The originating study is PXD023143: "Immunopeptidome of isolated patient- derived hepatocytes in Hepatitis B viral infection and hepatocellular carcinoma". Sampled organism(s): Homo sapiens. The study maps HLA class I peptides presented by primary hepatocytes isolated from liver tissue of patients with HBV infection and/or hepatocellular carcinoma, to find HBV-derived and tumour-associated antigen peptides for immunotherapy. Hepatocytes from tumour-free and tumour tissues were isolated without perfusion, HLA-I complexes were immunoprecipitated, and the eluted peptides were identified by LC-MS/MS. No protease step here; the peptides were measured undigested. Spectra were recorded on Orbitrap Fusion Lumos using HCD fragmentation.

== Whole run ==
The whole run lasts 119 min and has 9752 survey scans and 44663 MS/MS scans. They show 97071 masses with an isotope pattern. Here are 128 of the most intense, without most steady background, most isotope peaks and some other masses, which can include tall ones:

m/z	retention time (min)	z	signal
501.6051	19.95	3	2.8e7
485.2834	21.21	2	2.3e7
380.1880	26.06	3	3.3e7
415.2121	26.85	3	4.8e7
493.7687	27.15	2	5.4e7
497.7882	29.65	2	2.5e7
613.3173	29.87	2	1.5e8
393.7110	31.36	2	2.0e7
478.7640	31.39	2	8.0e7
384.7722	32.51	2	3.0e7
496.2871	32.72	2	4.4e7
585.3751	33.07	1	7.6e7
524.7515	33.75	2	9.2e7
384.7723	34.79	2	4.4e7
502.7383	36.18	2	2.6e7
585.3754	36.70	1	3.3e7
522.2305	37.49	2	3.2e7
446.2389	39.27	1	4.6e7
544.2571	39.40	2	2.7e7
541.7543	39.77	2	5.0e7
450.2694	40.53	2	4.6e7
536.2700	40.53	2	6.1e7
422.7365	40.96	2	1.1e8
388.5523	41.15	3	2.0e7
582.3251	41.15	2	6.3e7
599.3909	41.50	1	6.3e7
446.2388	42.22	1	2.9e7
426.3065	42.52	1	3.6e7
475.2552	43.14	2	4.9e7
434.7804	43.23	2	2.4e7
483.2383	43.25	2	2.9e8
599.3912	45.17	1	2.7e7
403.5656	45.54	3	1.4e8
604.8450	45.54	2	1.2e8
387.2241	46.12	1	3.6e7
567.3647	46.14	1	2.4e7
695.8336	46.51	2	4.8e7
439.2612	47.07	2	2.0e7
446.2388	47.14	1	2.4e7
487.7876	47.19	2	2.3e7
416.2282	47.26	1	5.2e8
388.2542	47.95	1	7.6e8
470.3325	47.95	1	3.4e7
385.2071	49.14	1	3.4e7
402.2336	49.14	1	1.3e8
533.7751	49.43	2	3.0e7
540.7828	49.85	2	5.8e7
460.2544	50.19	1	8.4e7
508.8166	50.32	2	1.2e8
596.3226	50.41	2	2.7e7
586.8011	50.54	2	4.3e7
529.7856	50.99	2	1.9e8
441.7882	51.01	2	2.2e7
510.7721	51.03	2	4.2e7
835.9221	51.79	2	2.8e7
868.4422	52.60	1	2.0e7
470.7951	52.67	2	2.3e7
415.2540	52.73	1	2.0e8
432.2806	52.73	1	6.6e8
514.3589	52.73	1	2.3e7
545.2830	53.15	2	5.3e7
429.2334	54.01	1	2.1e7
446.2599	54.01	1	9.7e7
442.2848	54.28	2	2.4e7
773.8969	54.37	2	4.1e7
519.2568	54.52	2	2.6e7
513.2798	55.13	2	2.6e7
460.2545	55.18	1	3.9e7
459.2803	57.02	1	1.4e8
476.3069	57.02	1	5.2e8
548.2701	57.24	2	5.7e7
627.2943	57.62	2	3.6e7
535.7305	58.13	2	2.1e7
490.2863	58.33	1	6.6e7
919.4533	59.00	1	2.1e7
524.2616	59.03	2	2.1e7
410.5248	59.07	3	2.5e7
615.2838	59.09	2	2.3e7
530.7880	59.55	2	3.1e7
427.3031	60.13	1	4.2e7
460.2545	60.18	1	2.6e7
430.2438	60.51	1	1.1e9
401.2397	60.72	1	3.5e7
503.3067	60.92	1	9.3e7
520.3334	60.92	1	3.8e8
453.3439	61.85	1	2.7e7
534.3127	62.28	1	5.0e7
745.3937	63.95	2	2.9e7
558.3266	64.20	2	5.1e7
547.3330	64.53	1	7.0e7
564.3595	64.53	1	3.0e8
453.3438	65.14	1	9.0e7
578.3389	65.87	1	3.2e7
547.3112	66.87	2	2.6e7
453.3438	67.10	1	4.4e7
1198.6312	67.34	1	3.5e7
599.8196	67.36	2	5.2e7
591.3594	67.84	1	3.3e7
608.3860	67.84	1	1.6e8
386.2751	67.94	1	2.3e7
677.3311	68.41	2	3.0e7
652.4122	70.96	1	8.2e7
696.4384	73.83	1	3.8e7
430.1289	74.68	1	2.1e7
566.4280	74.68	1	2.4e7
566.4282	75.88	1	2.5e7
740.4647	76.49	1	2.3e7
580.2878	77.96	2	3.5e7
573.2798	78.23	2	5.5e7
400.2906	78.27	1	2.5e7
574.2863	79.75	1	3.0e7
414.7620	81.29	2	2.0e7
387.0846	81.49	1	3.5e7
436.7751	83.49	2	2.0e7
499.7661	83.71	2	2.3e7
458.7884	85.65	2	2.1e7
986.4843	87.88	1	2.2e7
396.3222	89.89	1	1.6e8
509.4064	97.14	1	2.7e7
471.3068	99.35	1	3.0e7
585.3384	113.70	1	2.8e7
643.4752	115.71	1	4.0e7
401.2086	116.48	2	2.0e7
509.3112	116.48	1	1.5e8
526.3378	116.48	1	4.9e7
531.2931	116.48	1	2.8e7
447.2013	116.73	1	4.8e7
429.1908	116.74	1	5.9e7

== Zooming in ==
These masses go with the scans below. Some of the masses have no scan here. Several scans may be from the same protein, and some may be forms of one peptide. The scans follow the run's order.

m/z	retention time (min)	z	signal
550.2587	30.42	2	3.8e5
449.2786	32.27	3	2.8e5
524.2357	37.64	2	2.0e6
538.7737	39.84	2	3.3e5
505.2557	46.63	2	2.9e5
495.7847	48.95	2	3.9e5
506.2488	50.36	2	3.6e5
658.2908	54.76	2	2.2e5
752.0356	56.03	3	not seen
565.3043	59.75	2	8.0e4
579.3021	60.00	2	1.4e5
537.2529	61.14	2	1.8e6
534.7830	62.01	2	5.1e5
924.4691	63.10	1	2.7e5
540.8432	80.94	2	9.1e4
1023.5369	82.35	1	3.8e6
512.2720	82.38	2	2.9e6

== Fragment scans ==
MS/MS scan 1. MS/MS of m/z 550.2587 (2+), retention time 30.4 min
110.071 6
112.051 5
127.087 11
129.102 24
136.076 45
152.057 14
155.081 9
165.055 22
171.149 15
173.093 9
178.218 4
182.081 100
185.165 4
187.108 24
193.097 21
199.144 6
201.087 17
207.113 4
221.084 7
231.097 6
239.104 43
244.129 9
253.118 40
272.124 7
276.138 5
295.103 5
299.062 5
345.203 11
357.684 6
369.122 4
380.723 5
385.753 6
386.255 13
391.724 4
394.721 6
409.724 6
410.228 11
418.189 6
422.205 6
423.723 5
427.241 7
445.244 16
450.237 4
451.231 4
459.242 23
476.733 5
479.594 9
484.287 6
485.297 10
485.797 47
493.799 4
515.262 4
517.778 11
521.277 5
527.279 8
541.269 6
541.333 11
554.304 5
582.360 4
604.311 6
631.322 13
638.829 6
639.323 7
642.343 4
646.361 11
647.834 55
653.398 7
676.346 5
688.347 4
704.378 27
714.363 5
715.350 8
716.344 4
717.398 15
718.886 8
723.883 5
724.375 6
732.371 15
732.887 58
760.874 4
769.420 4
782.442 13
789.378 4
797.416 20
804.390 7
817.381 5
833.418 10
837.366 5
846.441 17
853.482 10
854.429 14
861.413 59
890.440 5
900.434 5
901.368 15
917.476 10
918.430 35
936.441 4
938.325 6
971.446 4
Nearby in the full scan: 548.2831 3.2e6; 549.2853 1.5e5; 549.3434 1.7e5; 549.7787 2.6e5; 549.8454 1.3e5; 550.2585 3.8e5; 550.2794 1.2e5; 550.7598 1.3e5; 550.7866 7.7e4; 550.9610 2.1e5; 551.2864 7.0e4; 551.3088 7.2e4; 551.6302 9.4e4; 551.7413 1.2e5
Proposed sequence: VVREM[+15.9949]TEGY, 0.99
Protein: Protein timeless homolog (TIMELESS, Q9UNS1)
Peak annotations: immonium Y at 136.076 | a2 at 171.149 | y1 at 182.081 | b2 at 199.144 | y2 at 239.104 | b6-H2O 2+ at 357.684 | b7-H2O 2+ at 422.205 | b4 at 484.287 | b5 at 631.322 | a6 at 704.378 | b6-H2O at 714.363 | b6-NH3 at 715.350 | b6 at 732.371 | b7-CH4SO at 797.416 | a7 at 833.418 | b7 at 861.413 | a8 at 890.440 | y7 at 901.368 | b8 at 918.430 | y8-CH4SO at 936.441
Likely co-fragmented peptide: KM[+15.9949]KEIAEAY, charge 2, m/z 549.78; its peaks: y2 at 253.118 | b2 at 276.138 | b5 at 646.361 | b6 at 717.398 | b7 at 846.441 | b8 at 917.476

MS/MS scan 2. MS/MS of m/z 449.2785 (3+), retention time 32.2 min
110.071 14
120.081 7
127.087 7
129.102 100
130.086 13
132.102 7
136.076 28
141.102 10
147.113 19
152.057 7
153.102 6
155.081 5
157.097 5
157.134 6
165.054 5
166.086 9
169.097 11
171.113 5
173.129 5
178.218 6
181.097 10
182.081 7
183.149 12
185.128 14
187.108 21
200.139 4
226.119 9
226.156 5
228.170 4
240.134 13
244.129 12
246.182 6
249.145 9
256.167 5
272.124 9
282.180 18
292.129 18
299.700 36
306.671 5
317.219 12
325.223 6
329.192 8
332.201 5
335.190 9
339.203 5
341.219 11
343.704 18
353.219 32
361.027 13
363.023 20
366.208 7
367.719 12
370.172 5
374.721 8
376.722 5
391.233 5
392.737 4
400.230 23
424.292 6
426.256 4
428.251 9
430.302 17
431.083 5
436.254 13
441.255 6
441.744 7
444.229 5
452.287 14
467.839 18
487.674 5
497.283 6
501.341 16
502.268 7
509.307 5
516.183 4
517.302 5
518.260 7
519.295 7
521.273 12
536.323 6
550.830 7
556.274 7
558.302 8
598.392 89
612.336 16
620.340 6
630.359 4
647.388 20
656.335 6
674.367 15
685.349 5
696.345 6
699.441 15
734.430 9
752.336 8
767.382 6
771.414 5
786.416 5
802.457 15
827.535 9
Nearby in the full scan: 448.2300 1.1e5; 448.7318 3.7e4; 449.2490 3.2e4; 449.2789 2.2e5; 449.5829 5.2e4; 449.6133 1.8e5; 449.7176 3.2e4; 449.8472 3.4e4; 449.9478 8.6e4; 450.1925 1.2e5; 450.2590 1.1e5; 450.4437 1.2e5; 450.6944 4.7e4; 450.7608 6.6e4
Proposed sequence: KVYQKTPALAVK, 0.99
Protein: Ferroportin (SLC40A1, Q9NP59)
Peak annotations: y1-H2O at 129.102 | y1-NH3 at 130.086 | immonium Y at 136.076 | y1 at 147.113 | b2 at 228.170 | y2 at 246.182 | ALA internal at 256.167 | PAL internal at 282.180 | y6 2+ at 299.700 | y3 at 317.219 | y7-H2O 2+ at 341.219 | PALA internal at 353.219 | b6-NH3 2+ at 366.208 | b6 2+ at 374.721 | b3 at 391.233 | y4 at 430.302 | PALAV internal at 452.287 | y5 at 501.341 | b4-NH3 at 502.268 | b4 at 519.295 | YQKT internal at 521.273 | b10 2+ at 550.830 | y6 at 598.392 | b5-NH3 at 630.359 | b5 at 647.388 | y7 at 699.441 | y8 at 827.535

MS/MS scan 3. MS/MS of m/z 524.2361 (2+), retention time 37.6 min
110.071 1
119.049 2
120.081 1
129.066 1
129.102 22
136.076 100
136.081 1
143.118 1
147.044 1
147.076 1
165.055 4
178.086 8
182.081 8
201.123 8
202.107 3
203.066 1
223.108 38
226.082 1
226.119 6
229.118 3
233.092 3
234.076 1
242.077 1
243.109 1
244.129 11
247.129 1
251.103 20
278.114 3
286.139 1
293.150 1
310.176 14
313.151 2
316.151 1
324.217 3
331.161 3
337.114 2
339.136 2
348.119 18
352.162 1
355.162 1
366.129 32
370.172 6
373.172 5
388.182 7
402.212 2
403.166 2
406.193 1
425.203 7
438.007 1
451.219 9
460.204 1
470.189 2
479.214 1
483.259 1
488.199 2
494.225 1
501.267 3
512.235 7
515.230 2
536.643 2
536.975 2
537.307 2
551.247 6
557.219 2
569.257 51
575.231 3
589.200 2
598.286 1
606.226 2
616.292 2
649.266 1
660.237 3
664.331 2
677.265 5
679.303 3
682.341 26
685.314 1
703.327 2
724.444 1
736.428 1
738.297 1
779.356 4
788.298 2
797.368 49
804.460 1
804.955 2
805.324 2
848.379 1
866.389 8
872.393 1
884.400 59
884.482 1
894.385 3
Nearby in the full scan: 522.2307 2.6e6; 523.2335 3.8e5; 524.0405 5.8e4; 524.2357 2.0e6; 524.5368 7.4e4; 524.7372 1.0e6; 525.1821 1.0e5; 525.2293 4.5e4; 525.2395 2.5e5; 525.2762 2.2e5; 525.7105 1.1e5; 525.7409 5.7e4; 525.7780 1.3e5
Proposed sequence: YSDNSTVVY, 0.70
Protein: Plexin domain-containing protein 1 (PLXDC1, Q8IUK5), if the peptide is right
Peak annotations: immonium Y at 136.076 | y1 at 182.081 | TV internal at 201.123 | SD internal at 203.066 | a2 at 223.108 | b2-H2O at 233.092 | b2 at 251.103 | b3-H2O at 348.119 | b3 at 366.129 | prec-H2O 2+ at 515.230 | y6-H2O at 664.331 | y6 at 682.341 | y7-H2O at 779.356 | y7 at 797.368 | b8-H2O at 848.379 | b8 at 866.389 | y8 at 884.400

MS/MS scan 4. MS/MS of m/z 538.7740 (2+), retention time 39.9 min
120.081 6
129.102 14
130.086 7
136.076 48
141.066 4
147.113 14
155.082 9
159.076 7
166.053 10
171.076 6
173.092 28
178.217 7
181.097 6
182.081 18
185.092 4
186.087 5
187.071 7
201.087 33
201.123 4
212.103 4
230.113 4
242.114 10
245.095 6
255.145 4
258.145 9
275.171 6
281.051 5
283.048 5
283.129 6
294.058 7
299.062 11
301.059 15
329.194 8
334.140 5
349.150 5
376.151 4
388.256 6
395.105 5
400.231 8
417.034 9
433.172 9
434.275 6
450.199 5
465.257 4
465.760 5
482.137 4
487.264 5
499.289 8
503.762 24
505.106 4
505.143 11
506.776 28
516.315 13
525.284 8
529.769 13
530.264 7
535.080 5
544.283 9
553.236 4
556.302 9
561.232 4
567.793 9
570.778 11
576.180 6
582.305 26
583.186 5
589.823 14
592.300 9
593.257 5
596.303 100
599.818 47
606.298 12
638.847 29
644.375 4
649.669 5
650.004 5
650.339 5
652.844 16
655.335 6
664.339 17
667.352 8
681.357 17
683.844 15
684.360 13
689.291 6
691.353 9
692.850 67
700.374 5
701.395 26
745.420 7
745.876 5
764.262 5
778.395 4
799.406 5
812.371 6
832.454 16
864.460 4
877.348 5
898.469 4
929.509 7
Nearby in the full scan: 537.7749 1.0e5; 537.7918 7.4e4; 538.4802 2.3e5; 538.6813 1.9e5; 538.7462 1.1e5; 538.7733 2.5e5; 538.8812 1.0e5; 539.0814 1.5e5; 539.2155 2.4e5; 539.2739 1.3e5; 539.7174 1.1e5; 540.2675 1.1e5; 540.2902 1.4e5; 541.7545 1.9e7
Proposed sequence: [-17.0265]-QTYGQQLQK, 0.99
Protein: Interferon-induced GTP-binding protein Mx1 (MX1, P20591)
Peak annotations: y1-H2O at 129.102 | y1-NH3 at 130.086 | immonium Y at 136.076 | y1 at 147.113 | a2 at 185.092 | y2-NH3 at 258.145 | y2 at 275.171 | b3 at 376.151 | y3 at 388.256 | b4 at 433.172 | y4-NH3 at 499.289 | y4 at 516.315 | prec-H2O 2+ at 529.769 | prec-NH3 2+ at 530.264 | b5 at 561.232 | y5 at 644.375 | b6 at 689.291 | y6 at 701.395 | y7 at 864.460

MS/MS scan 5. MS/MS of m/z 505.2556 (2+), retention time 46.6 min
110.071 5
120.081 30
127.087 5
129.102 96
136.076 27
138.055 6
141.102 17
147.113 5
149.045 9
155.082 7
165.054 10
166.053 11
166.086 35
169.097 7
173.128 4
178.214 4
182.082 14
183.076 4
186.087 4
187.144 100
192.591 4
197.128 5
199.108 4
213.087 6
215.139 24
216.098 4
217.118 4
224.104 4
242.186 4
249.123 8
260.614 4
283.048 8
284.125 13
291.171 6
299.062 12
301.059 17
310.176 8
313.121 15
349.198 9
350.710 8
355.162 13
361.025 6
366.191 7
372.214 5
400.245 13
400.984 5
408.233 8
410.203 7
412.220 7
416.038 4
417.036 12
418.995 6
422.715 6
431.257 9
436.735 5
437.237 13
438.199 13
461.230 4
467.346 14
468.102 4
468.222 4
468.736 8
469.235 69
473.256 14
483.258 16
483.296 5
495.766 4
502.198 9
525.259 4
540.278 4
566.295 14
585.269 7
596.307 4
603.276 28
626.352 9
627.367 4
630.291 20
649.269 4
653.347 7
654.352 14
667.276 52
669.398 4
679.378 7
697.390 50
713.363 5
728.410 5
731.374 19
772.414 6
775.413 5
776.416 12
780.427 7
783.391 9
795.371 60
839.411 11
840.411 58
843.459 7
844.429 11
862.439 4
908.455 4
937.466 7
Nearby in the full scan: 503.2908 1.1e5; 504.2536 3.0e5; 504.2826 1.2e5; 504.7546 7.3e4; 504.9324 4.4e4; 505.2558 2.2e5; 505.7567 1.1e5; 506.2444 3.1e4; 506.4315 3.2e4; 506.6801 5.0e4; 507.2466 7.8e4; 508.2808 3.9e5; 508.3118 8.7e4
Proposed sequence: TLKPGEAM[+15.9949]F, 0.99
Protein: Mannose-6-phosphate isomerase (MPI, P34949)
Peak annotations: immonium F at 120.081 | y1 at 166.086 | a2 at 187.144 | b2-H2O at 197.128 | b2 at 215.139 | y2-CH4SO at 249.123 | PGE internal at 284.125 | y2 at 313.121 | b7 2+ at 349.198 | PGEA internal at 355.162 | KPGE internal at 412.220 | b8 2+ at 422.715 | prec-CH4SO 2+ at 473.256 | PGEAM[+15.9949] internal at 502.198 | y6-CH4SO at 603.276 | b6 at 626.352 | y6-H2O at 649.269 | y6 at 667.276 | a7 at 669.398 | b7-H2O at 679.378 | b7 at 697.390 | y7-CH4SO at 731.374 | b8-CH4SO at 780.427 | y7 at 795.371 | b8 at 844.429 | y8 at 908.455

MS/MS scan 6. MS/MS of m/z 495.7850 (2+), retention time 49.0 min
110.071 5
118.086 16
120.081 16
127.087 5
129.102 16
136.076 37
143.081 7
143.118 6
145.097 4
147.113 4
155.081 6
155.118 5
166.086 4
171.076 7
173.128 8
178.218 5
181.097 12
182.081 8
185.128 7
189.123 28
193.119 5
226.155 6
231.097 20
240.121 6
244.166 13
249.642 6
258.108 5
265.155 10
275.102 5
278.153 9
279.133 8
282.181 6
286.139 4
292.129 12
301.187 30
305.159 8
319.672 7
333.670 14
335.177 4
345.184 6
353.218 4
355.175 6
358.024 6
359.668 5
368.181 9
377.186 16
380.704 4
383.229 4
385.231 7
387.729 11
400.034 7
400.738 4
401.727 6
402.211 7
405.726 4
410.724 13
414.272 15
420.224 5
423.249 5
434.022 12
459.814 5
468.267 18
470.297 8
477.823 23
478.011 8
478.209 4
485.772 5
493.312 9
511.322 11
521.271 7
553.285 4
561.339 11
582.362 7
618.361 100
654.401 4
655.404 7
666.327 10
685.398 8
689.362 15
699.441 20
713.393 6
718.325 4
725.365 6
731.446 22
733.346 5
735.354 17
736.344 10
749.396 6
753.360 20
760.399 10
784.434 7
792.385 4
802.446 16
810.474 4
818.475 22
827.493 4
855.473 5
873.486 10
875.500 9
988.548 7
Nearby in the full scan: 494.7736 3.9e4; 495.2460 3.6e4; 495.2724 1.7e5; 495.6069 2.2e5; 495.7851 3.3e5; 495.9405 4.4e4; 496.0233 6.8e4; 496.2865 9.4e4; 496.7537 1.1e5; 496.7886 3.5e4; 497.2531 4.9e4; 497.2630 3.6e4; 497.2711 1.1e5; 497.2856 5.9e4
Proposed sequence: YQKTPALAV, 0.99
Protein: Ferroportin (SLC40A1, Q9NP59)
Peak annotations: y1 at 118.086 | immonium Y at 136.076 | y2 at 189.123 | b2-NH3 at 275.102 | PAL internal at 282.181 | b2 at 292.129 | b6 2+ at 345.184 | PALA internal at 353.218 | TPAL internal at 383.229 | b7 2+ at 401.727 | b3-H2O at 402.211 | b3 at 420.224 | y5 at 470.297 | b4 at 521.271 | b6 at 689.362 | y7 at 699.441 | b7-H2O at 784.434 | b7 at 802.446 | y8-NH3 at 810.474 | y8 at 827.493 | b8-H2O at 855.473 | b8 at 873.486

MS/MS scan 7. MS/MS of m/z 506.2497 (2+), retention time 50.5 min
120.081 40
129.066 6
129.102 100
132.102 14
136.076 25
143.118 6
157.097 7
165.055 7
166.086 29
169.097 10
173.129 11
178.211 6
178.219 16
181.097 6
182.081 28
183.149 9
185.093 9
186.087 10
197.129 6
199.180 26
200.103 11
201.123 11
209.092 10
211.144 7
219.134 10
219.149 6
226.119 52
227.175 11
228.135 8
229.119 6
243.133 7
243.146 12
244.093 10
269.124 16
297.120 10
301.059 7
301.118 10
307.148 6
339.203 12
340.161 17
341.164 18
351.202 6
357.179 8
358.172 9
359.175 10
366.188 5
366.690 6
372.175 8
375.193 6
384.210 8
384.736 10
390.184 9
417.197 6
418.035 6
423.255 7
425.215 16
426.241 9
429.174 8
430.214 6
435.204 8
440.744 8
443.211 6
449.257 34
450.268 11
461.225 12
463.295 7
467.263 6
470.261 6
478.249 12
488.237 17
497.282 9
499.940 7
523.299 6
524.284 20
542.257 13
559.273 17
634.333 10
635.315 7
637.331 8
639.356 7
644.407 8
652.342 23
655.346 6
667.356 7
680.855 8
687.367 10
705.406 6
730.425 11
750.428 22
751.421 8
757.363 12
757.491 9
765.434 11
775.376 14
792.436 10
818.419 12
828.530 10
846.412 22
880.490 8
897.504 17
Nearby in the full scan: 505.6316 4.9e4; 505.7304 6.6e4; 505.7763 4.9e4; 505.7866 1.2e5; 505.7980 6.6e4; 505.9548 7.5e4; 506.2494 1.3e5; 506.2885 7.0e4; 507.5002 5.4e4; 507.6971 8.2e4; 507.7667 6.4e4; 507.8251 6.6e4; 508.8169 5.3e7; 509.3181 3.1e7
Proposed sequence: unknown

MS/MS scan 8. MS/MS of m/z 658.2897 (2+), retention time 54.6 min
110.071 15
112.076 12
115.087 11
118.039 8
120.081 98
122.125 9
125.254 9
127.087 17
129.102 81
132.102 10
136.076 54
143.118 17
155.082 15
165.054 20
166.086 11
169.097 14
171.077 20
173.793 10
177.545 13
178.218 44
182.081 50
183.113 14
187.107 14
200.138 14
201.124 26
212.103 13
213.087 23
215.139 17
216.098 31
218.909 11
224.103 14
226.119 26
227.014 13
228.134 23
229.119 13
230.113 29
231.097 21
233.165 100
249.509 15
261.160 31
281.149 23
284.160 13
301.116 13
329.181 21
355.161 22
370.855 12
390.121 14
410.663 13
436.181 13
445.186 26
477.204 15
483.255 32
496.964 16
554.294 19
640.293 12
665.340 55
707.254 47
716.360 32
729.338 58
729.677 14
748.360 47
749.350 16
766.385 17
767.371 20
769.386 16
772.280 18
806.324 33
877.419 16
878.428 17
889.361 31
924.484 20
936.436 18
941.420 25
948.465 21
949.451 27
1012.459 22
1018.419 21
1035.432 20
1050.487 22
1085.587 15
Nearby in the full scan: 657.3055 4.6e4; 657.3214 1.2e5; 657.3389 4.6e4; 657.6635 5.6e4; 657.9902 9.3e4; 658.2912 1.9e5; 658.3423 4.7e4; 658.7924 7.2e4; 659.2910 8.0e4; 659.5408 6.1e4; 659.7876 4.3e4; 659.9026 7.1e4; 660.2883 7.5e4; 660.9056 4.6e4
Proposed sequence: LTDM[+15.9949]DDVTQVY, 0.99
Protein: NUAK family SNF1-like kinase 1 (NUAK1, O60285)
Peak annotations: immonium Y at 136.076 | y1 at 182.081 | b2 at 215.139 | y2 at 281.149 | b4 at 477.204 | b6 at 707.254 | b7 at 806.324 | b8-H2O at 889.361 | b9 at 1035.432

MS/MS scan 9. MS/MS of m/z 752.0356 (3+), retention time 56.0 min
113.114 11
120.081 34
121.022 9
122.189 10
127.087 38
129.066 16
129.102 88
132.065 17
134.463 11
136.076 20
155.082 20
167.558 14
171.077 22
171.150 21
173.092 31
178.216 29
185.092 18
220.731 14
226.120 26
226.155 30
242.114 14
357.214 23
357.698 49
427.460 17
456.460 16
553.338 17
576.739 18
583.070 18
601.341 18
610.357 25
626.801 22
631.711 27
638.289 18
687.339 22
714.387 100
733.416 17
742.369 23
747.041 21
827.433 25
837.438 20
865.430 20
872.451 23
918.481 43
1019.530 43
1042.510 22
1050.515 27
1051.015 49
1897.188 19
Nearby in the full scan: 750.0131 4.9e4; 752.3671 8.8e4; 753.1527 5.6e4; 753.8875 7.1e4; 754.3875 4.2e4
Proposed sequence: unassigned

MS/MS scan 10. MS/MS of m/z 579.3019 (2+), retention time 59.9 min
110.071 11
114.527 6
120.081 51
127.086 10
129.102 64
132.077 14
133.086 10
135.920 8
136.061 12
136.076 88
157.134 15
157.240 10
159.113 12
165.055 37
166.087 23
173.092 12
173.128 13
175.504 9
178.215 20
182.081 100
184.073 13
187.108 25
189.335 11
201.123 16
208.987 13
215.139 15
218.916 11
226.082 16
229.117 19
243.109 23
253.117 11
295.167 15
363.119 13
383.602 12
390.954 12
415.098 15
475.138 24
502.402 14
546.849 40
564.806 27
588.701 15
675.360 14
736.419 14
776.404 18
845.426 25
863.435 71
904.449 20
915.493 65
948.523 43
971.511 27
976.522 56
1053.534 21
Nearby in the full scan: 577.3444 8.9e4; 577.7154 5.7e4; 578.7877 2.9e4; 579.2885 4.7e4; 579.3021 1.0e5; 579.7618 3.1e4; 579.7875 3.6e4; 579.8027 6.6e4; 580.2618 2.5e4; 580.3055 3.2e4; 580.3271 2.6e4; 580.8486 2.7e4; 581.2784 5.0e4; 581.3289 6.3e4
Proposed sequence: NQYRLTSLY, 0.99
Protein: Mitotic spindle assembly checkpoint protein MAD1 (MAD1L1, Q9Y6D9)
Peak annotations: immonium Y at 136.076 | y1 at 182.081 | b2-NH3 at 226.082 | b2 at 243.109 | y2 at 295.167 | b5 at 675.360 | b6 at 776.404 | b7-H2O at 845.426 | b7 at 863.435 | y7 at 915.493 | a8 at 948.523 | b8 at 976.522

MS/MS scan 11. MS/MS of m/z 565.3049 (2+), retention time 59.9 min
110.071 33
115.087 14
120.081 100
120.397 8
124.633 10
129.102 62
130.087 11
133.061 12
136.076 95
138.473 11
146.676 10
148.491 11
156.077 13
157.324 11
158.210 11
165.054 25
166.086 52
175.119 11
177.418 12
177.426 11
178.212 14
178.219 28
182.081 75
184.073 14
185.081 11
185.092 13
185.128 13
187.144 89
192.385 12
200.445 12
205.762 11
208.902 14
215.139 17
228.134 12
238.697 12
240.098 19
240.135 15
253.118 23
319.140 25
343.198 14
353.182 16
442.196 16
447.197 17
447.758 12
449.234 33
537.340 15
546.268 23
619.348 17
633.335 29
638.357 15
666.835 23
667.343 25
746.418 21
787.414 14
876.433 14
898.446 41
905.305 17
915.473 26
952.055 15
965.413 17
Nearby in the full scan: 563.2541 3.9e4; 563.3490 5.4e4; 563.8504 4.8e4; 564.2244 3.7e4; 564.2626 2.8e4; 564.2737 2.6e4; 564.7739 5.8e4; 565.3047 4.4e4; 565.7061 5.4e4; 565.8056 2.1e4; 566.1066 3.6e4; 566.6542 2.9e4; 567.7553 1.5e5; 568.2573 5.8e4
Proposed sequence: TLQQLVQHY, 0.98
Protein: Tyrosine-protein kinase Fyn (FYN, P06241)
Peak annotations: immonium H at 110.071 | immonium Y at 136.076 | y1 at 182.081 | a2 at 187.144 | b2 at 215.139 | y2 at 319.140 | b3 at 343.198 | y3 at 447.197 | y4 at 546.268 | y6 at 787.414 | y7-NH3 at 898.446 | y7 at 915.473

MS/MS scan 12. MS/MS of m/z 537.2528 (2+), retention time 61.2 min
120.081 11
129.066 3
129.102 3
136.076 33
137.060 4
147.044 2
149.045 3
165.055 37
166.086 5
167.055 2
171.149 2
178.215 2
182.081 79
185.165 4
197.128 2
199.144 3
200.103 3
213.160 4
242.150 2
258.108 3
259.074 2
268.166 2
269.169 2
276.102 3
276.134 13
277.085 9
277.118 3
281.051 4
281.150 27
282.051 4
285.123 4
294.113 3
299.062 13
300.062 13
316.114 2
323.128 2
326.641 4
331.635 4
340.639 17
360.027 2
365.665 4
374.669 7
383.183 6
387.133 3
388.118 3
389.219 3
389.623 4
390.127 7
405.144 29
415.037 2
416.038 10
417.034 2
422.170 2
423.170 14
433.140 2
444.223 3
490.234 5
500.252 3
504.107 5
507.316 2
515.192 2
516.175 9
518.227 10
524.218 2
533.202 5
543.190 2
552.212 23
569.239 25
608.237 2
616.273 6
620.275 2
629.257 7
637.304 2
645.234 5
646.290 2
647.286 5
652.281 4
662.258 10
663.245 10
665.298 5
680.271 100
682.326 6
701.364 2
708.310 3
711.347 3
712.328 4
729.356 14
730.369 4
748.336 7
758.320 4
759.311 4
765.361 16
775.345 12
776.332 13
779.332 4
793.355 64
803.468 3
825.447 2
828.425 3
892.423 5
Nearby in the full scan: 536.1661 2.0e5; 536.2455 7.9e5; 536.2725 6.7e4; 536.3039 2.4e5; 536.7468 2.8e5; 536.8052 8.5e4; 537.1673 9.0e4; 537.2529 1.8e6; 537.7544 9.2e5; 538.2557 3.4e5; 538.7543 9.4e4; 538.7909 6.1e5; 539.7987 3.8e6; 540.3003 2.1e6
Proposed sequence: FQM[+15.9949]EQIVY, 0.99
Protein: Interferon-induced GTP-binding protein Mx1 (MX1, P20591)
Peak annotations: immonium F at 120.081 | immonium Y at 136.076 | y1 at 182.081 | IV-CO internal at 185.165 | IV internal at 213.160 | QI internal at 242.150 | EQ internal at 258.108 | M[+15.9949]E-H2O internal at 259.074 | QM[+15.9949] internal at 276.102 | b2 at 276.134 | M[+15.9949]E internal at 277.085 | y2 at 281.150 | QM[+15.9949]E-H2O internal at 387.133 | QM[+15.9949]E internal at 405.144 | b3 at 423.170 | M[+15.9949]EQI internal at 518.227 | a4 at 524.218 | QM[+15.9949]EQ internal at 533.202 | b4 at 552.212 | b5-CH4SO at 616.273 | b5-H2O at 662.258 | b5-NH3 at 663.245 | b5 at 680.271 | b6-CH4SO at 729.356 | a6 at 765.361 | b6-H2O at 775.345 | b6-NH3 at 776.332 | b6 at 793.355 | b7-CH4SO at 828.425 | b7 at 892.423

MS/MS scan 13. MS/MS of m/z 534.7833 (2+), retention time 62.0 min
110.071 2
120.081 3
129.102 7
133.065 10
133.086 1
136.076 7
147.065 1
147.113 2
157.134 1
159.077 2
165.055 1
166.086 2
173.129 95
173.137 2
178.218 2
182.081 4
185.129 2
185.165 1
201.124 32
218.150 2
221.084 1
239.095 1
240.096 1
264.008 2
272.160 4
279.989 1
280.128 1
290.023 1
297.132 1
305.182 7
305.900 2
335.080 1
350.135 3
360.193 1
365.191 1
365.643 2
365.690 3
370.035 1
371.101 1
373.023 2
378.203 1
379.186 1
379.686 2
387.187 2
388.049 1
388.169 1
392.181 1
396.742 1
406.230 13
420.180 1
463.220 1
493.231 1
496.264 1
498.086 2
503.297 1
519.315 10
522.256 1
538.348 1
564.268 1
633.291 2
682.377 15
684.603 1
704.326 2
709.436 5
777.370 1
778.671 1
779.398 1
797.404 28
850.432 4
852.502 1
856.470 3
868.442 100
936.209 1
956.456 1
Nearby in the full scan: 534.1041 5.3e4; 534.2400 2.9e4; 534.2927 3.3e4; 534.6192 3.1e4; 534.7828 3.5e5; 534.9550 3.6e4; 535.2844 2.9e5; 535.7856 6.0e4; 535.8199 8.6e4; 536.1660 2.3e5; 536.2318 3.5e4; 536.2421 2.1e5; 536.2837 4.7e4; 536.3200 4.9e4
Proposed sequence: SLADYLTSAK, 0.99
Protein: Ferroportin (SLC40A1, Q9NP59)
Peak annotations: y1-H2O at 129.102 | immonium Y at 136.076 | y1 at 147.113 | LA-CO internal at 157.134 | SA internal at 159.077 | a2 at 173.129 | LA internal at 185.129 | b2 at 201.124 | y2 at 218.150 | b3 at 272.160 | y3 at 305.182 | ADY internal at 350.135 | YLT-H2O internal at 360.193 | YLT internal at 378.203 | b4 at 387.187 | DYL internal at 392.181 | y4 at 406.230 | LADY internal at 463.220 | DYLT internal at 493.231 | y5 at 519.315 | y6 at 682.377 | y7-H2O at 779.398 | y7 at 797.404 | y8-H2O at 850.432 | y8 at 868.442

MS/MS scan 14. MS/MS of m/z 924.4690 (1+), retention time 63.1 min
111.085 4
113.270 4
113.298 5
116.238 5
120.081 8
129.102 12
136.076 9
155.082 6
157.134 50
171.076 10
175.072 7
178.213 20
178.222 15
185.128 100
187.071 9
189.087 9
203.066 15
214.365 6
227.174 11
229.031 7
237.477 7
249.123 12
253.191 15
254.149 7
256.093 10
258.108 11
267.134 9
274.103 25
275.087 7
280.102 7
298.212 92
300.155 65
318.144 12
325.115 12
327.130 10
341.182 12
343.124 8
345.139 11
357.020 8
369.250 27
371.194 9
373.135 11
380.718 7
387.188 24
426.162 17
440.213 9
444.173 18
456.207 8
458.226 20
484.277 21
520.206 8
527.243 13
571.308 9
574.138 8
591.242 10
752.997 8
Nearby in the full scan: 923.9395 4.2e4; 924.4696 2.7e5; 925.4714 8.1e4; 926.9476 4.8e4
Proposed sequence: AIIADSSTF, 0.99
Protein: Eukaryotic translation initiation factor 4 gamma 3 (EIF4G3, O43432)
Peak annotations: immonium F at 120.081 | a2 at 157.134 | b2 at 185.128 | y2-H2O at 249.123 | ADS-H2O internal at 256.093 | y2 at 267.134 | ADS internal at 274.103 | b3 at 298.212 | IAD internal at 300.155 | b4 at 369.250 | IADS internal at 387.188 | b5 at 484.277 | b6 at 571.308

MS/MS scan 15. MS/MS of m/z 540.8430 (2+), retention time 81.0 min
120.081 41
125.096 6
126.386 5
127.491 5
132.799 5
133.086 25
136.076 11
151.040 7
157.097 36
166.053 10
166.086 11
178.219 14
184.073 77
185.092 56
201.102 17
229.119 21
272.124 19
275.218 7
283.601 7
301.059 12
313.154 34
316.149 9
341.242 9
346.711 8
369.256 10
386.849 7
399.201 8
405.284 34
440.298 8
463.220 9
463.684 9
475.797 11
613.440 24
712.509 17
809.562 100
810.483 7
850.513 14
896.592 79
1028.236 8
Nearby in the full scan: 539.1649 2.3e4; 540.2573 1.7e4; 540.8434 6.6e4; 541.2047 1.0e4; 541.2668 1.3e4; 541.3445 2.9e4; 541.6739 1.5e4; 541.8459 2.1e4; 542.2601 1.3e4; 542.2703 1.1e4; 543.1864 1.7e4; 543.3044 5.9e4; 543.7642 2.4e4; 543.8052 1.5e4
Proposed sequence: SPSPVLRLVL, 0.99
Protein: Eukaryotic translation initiation factor 4 gamma 3 (EIF4G3, O43432)
Peak annotations: a2 at 157.097 | b2 at 185.092 | b3 at 272.124 | y7 2+ at 405.284 | y5 at 613.440 | y6 at 712.509 | y7 at 809.562 | b8 at 850.513 | y8 at 896.592

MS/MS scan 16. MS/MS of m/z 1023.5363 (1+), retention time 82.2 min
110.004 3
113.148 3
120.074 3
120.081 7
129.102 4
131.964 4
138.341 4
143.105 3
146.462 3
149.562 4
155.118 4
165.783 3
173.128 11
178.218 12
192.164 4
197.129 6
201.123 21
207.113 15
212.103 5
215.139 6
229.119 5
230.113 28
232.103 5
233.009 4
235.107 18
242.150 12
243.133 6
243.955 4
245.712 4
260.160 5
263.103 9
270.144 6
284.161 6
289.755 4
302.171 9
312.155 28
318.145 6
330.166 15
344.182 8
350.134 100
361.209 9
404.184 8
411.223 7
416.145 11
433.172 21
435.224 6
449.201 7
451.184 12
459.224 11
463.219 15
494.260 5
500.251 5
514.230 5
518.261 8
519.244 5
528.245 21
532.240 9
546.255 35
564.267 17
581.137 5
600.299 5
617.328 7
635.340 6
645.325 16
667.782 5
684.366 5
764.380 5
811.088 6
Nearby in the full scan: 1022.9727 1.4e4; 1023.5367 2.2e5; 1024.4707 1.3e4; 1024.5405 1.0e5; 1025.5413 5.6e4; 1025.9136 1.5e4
Proposed sequence: SFDLTVTQL, 0.99
Protein: Ferroportin (SLC40A1, Q9NP59)
Peak annotations: immonium F at 120.081 | a2 at 207.113 | b2 at 235.107 | y2-H2O at 242.150 | y2 at 260.160 | TVT-H2O internal at 284.161 | TVT internal at 302.171 | DLT-H2O internal at 312.155 | DLT internal at 330.166 | b3 at 350.134 | y3 at 361.209 | a4 at 435.224 | b4 at 463.219 | b5-H2O at 546.255 | b5 at 564.267 | b6-H2O at 645.325 | b7 at 764.380

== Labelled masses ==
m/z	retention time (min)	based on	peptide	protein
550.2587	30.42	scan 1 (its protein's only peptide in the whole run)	VVREM[+15.9949]TEGY	TIMELESS (rests on one peptide)
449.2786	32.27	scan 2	KVYQKTPALAVK	SLC40A1
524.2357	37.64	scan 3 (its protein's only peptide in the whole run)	YSDNSTVVY (uncertain)	PLXDC1, if the peptide is right (rests on one peptide)
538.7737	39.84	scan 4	[-17.0265]-QTYGQQLQK	MX1
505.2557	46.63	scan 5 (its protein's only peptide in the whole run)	TLKPGEAM[+15.9949]F	MPI (rests on one peptide)
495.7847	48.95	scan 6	YQKTPALAV	SLC40A1
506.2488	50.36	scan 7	no label	-
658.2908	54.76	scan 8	LTDM[+15.9949]DDVTQVY	NUAK1
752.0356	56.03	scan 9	no label	-
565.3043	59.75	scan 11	TLQQLVQHY	FYN
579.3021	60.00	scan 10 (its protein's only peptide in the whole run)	NQYRLTSLY	MAD1L1 (rests on one peptide)
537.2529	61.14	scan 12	FQM[+15.9949]EQIVY	MX1
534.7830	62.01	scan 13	SLADYLTSAK	SLC40A1
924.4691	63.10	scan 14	AIIADSSTF	EIF4G3
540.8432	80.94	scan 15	SPSPVLRLVL	EIF4G3
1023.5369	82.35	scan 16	SFDLTVTQL	SLC40A1
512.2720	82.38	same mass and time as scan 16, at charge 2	SFDLTVTQL	SLC40A1

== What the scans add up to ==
- Scans 2, 6, 13 and 16: 4 peptides of Ferroportin (SLC40A1, Q9NP59). These scans cover residues 16-25, 225-236 and 471-479 of its 571 residues.
- Scans 4 and 12: 2 peptides of Interferon-induced GTP-binding protein Mx1 (MX1, P20591). These scans cover residues 525-532 and 606-614 of its 662 residues.
- Scans 14 and 15: 2 peptides of Eukaryotic translation initiation factor 4 gamma 3 (EIF4G3, O43432). These scans cover residues 230-239 and 1474-1482 of its 1585 residues.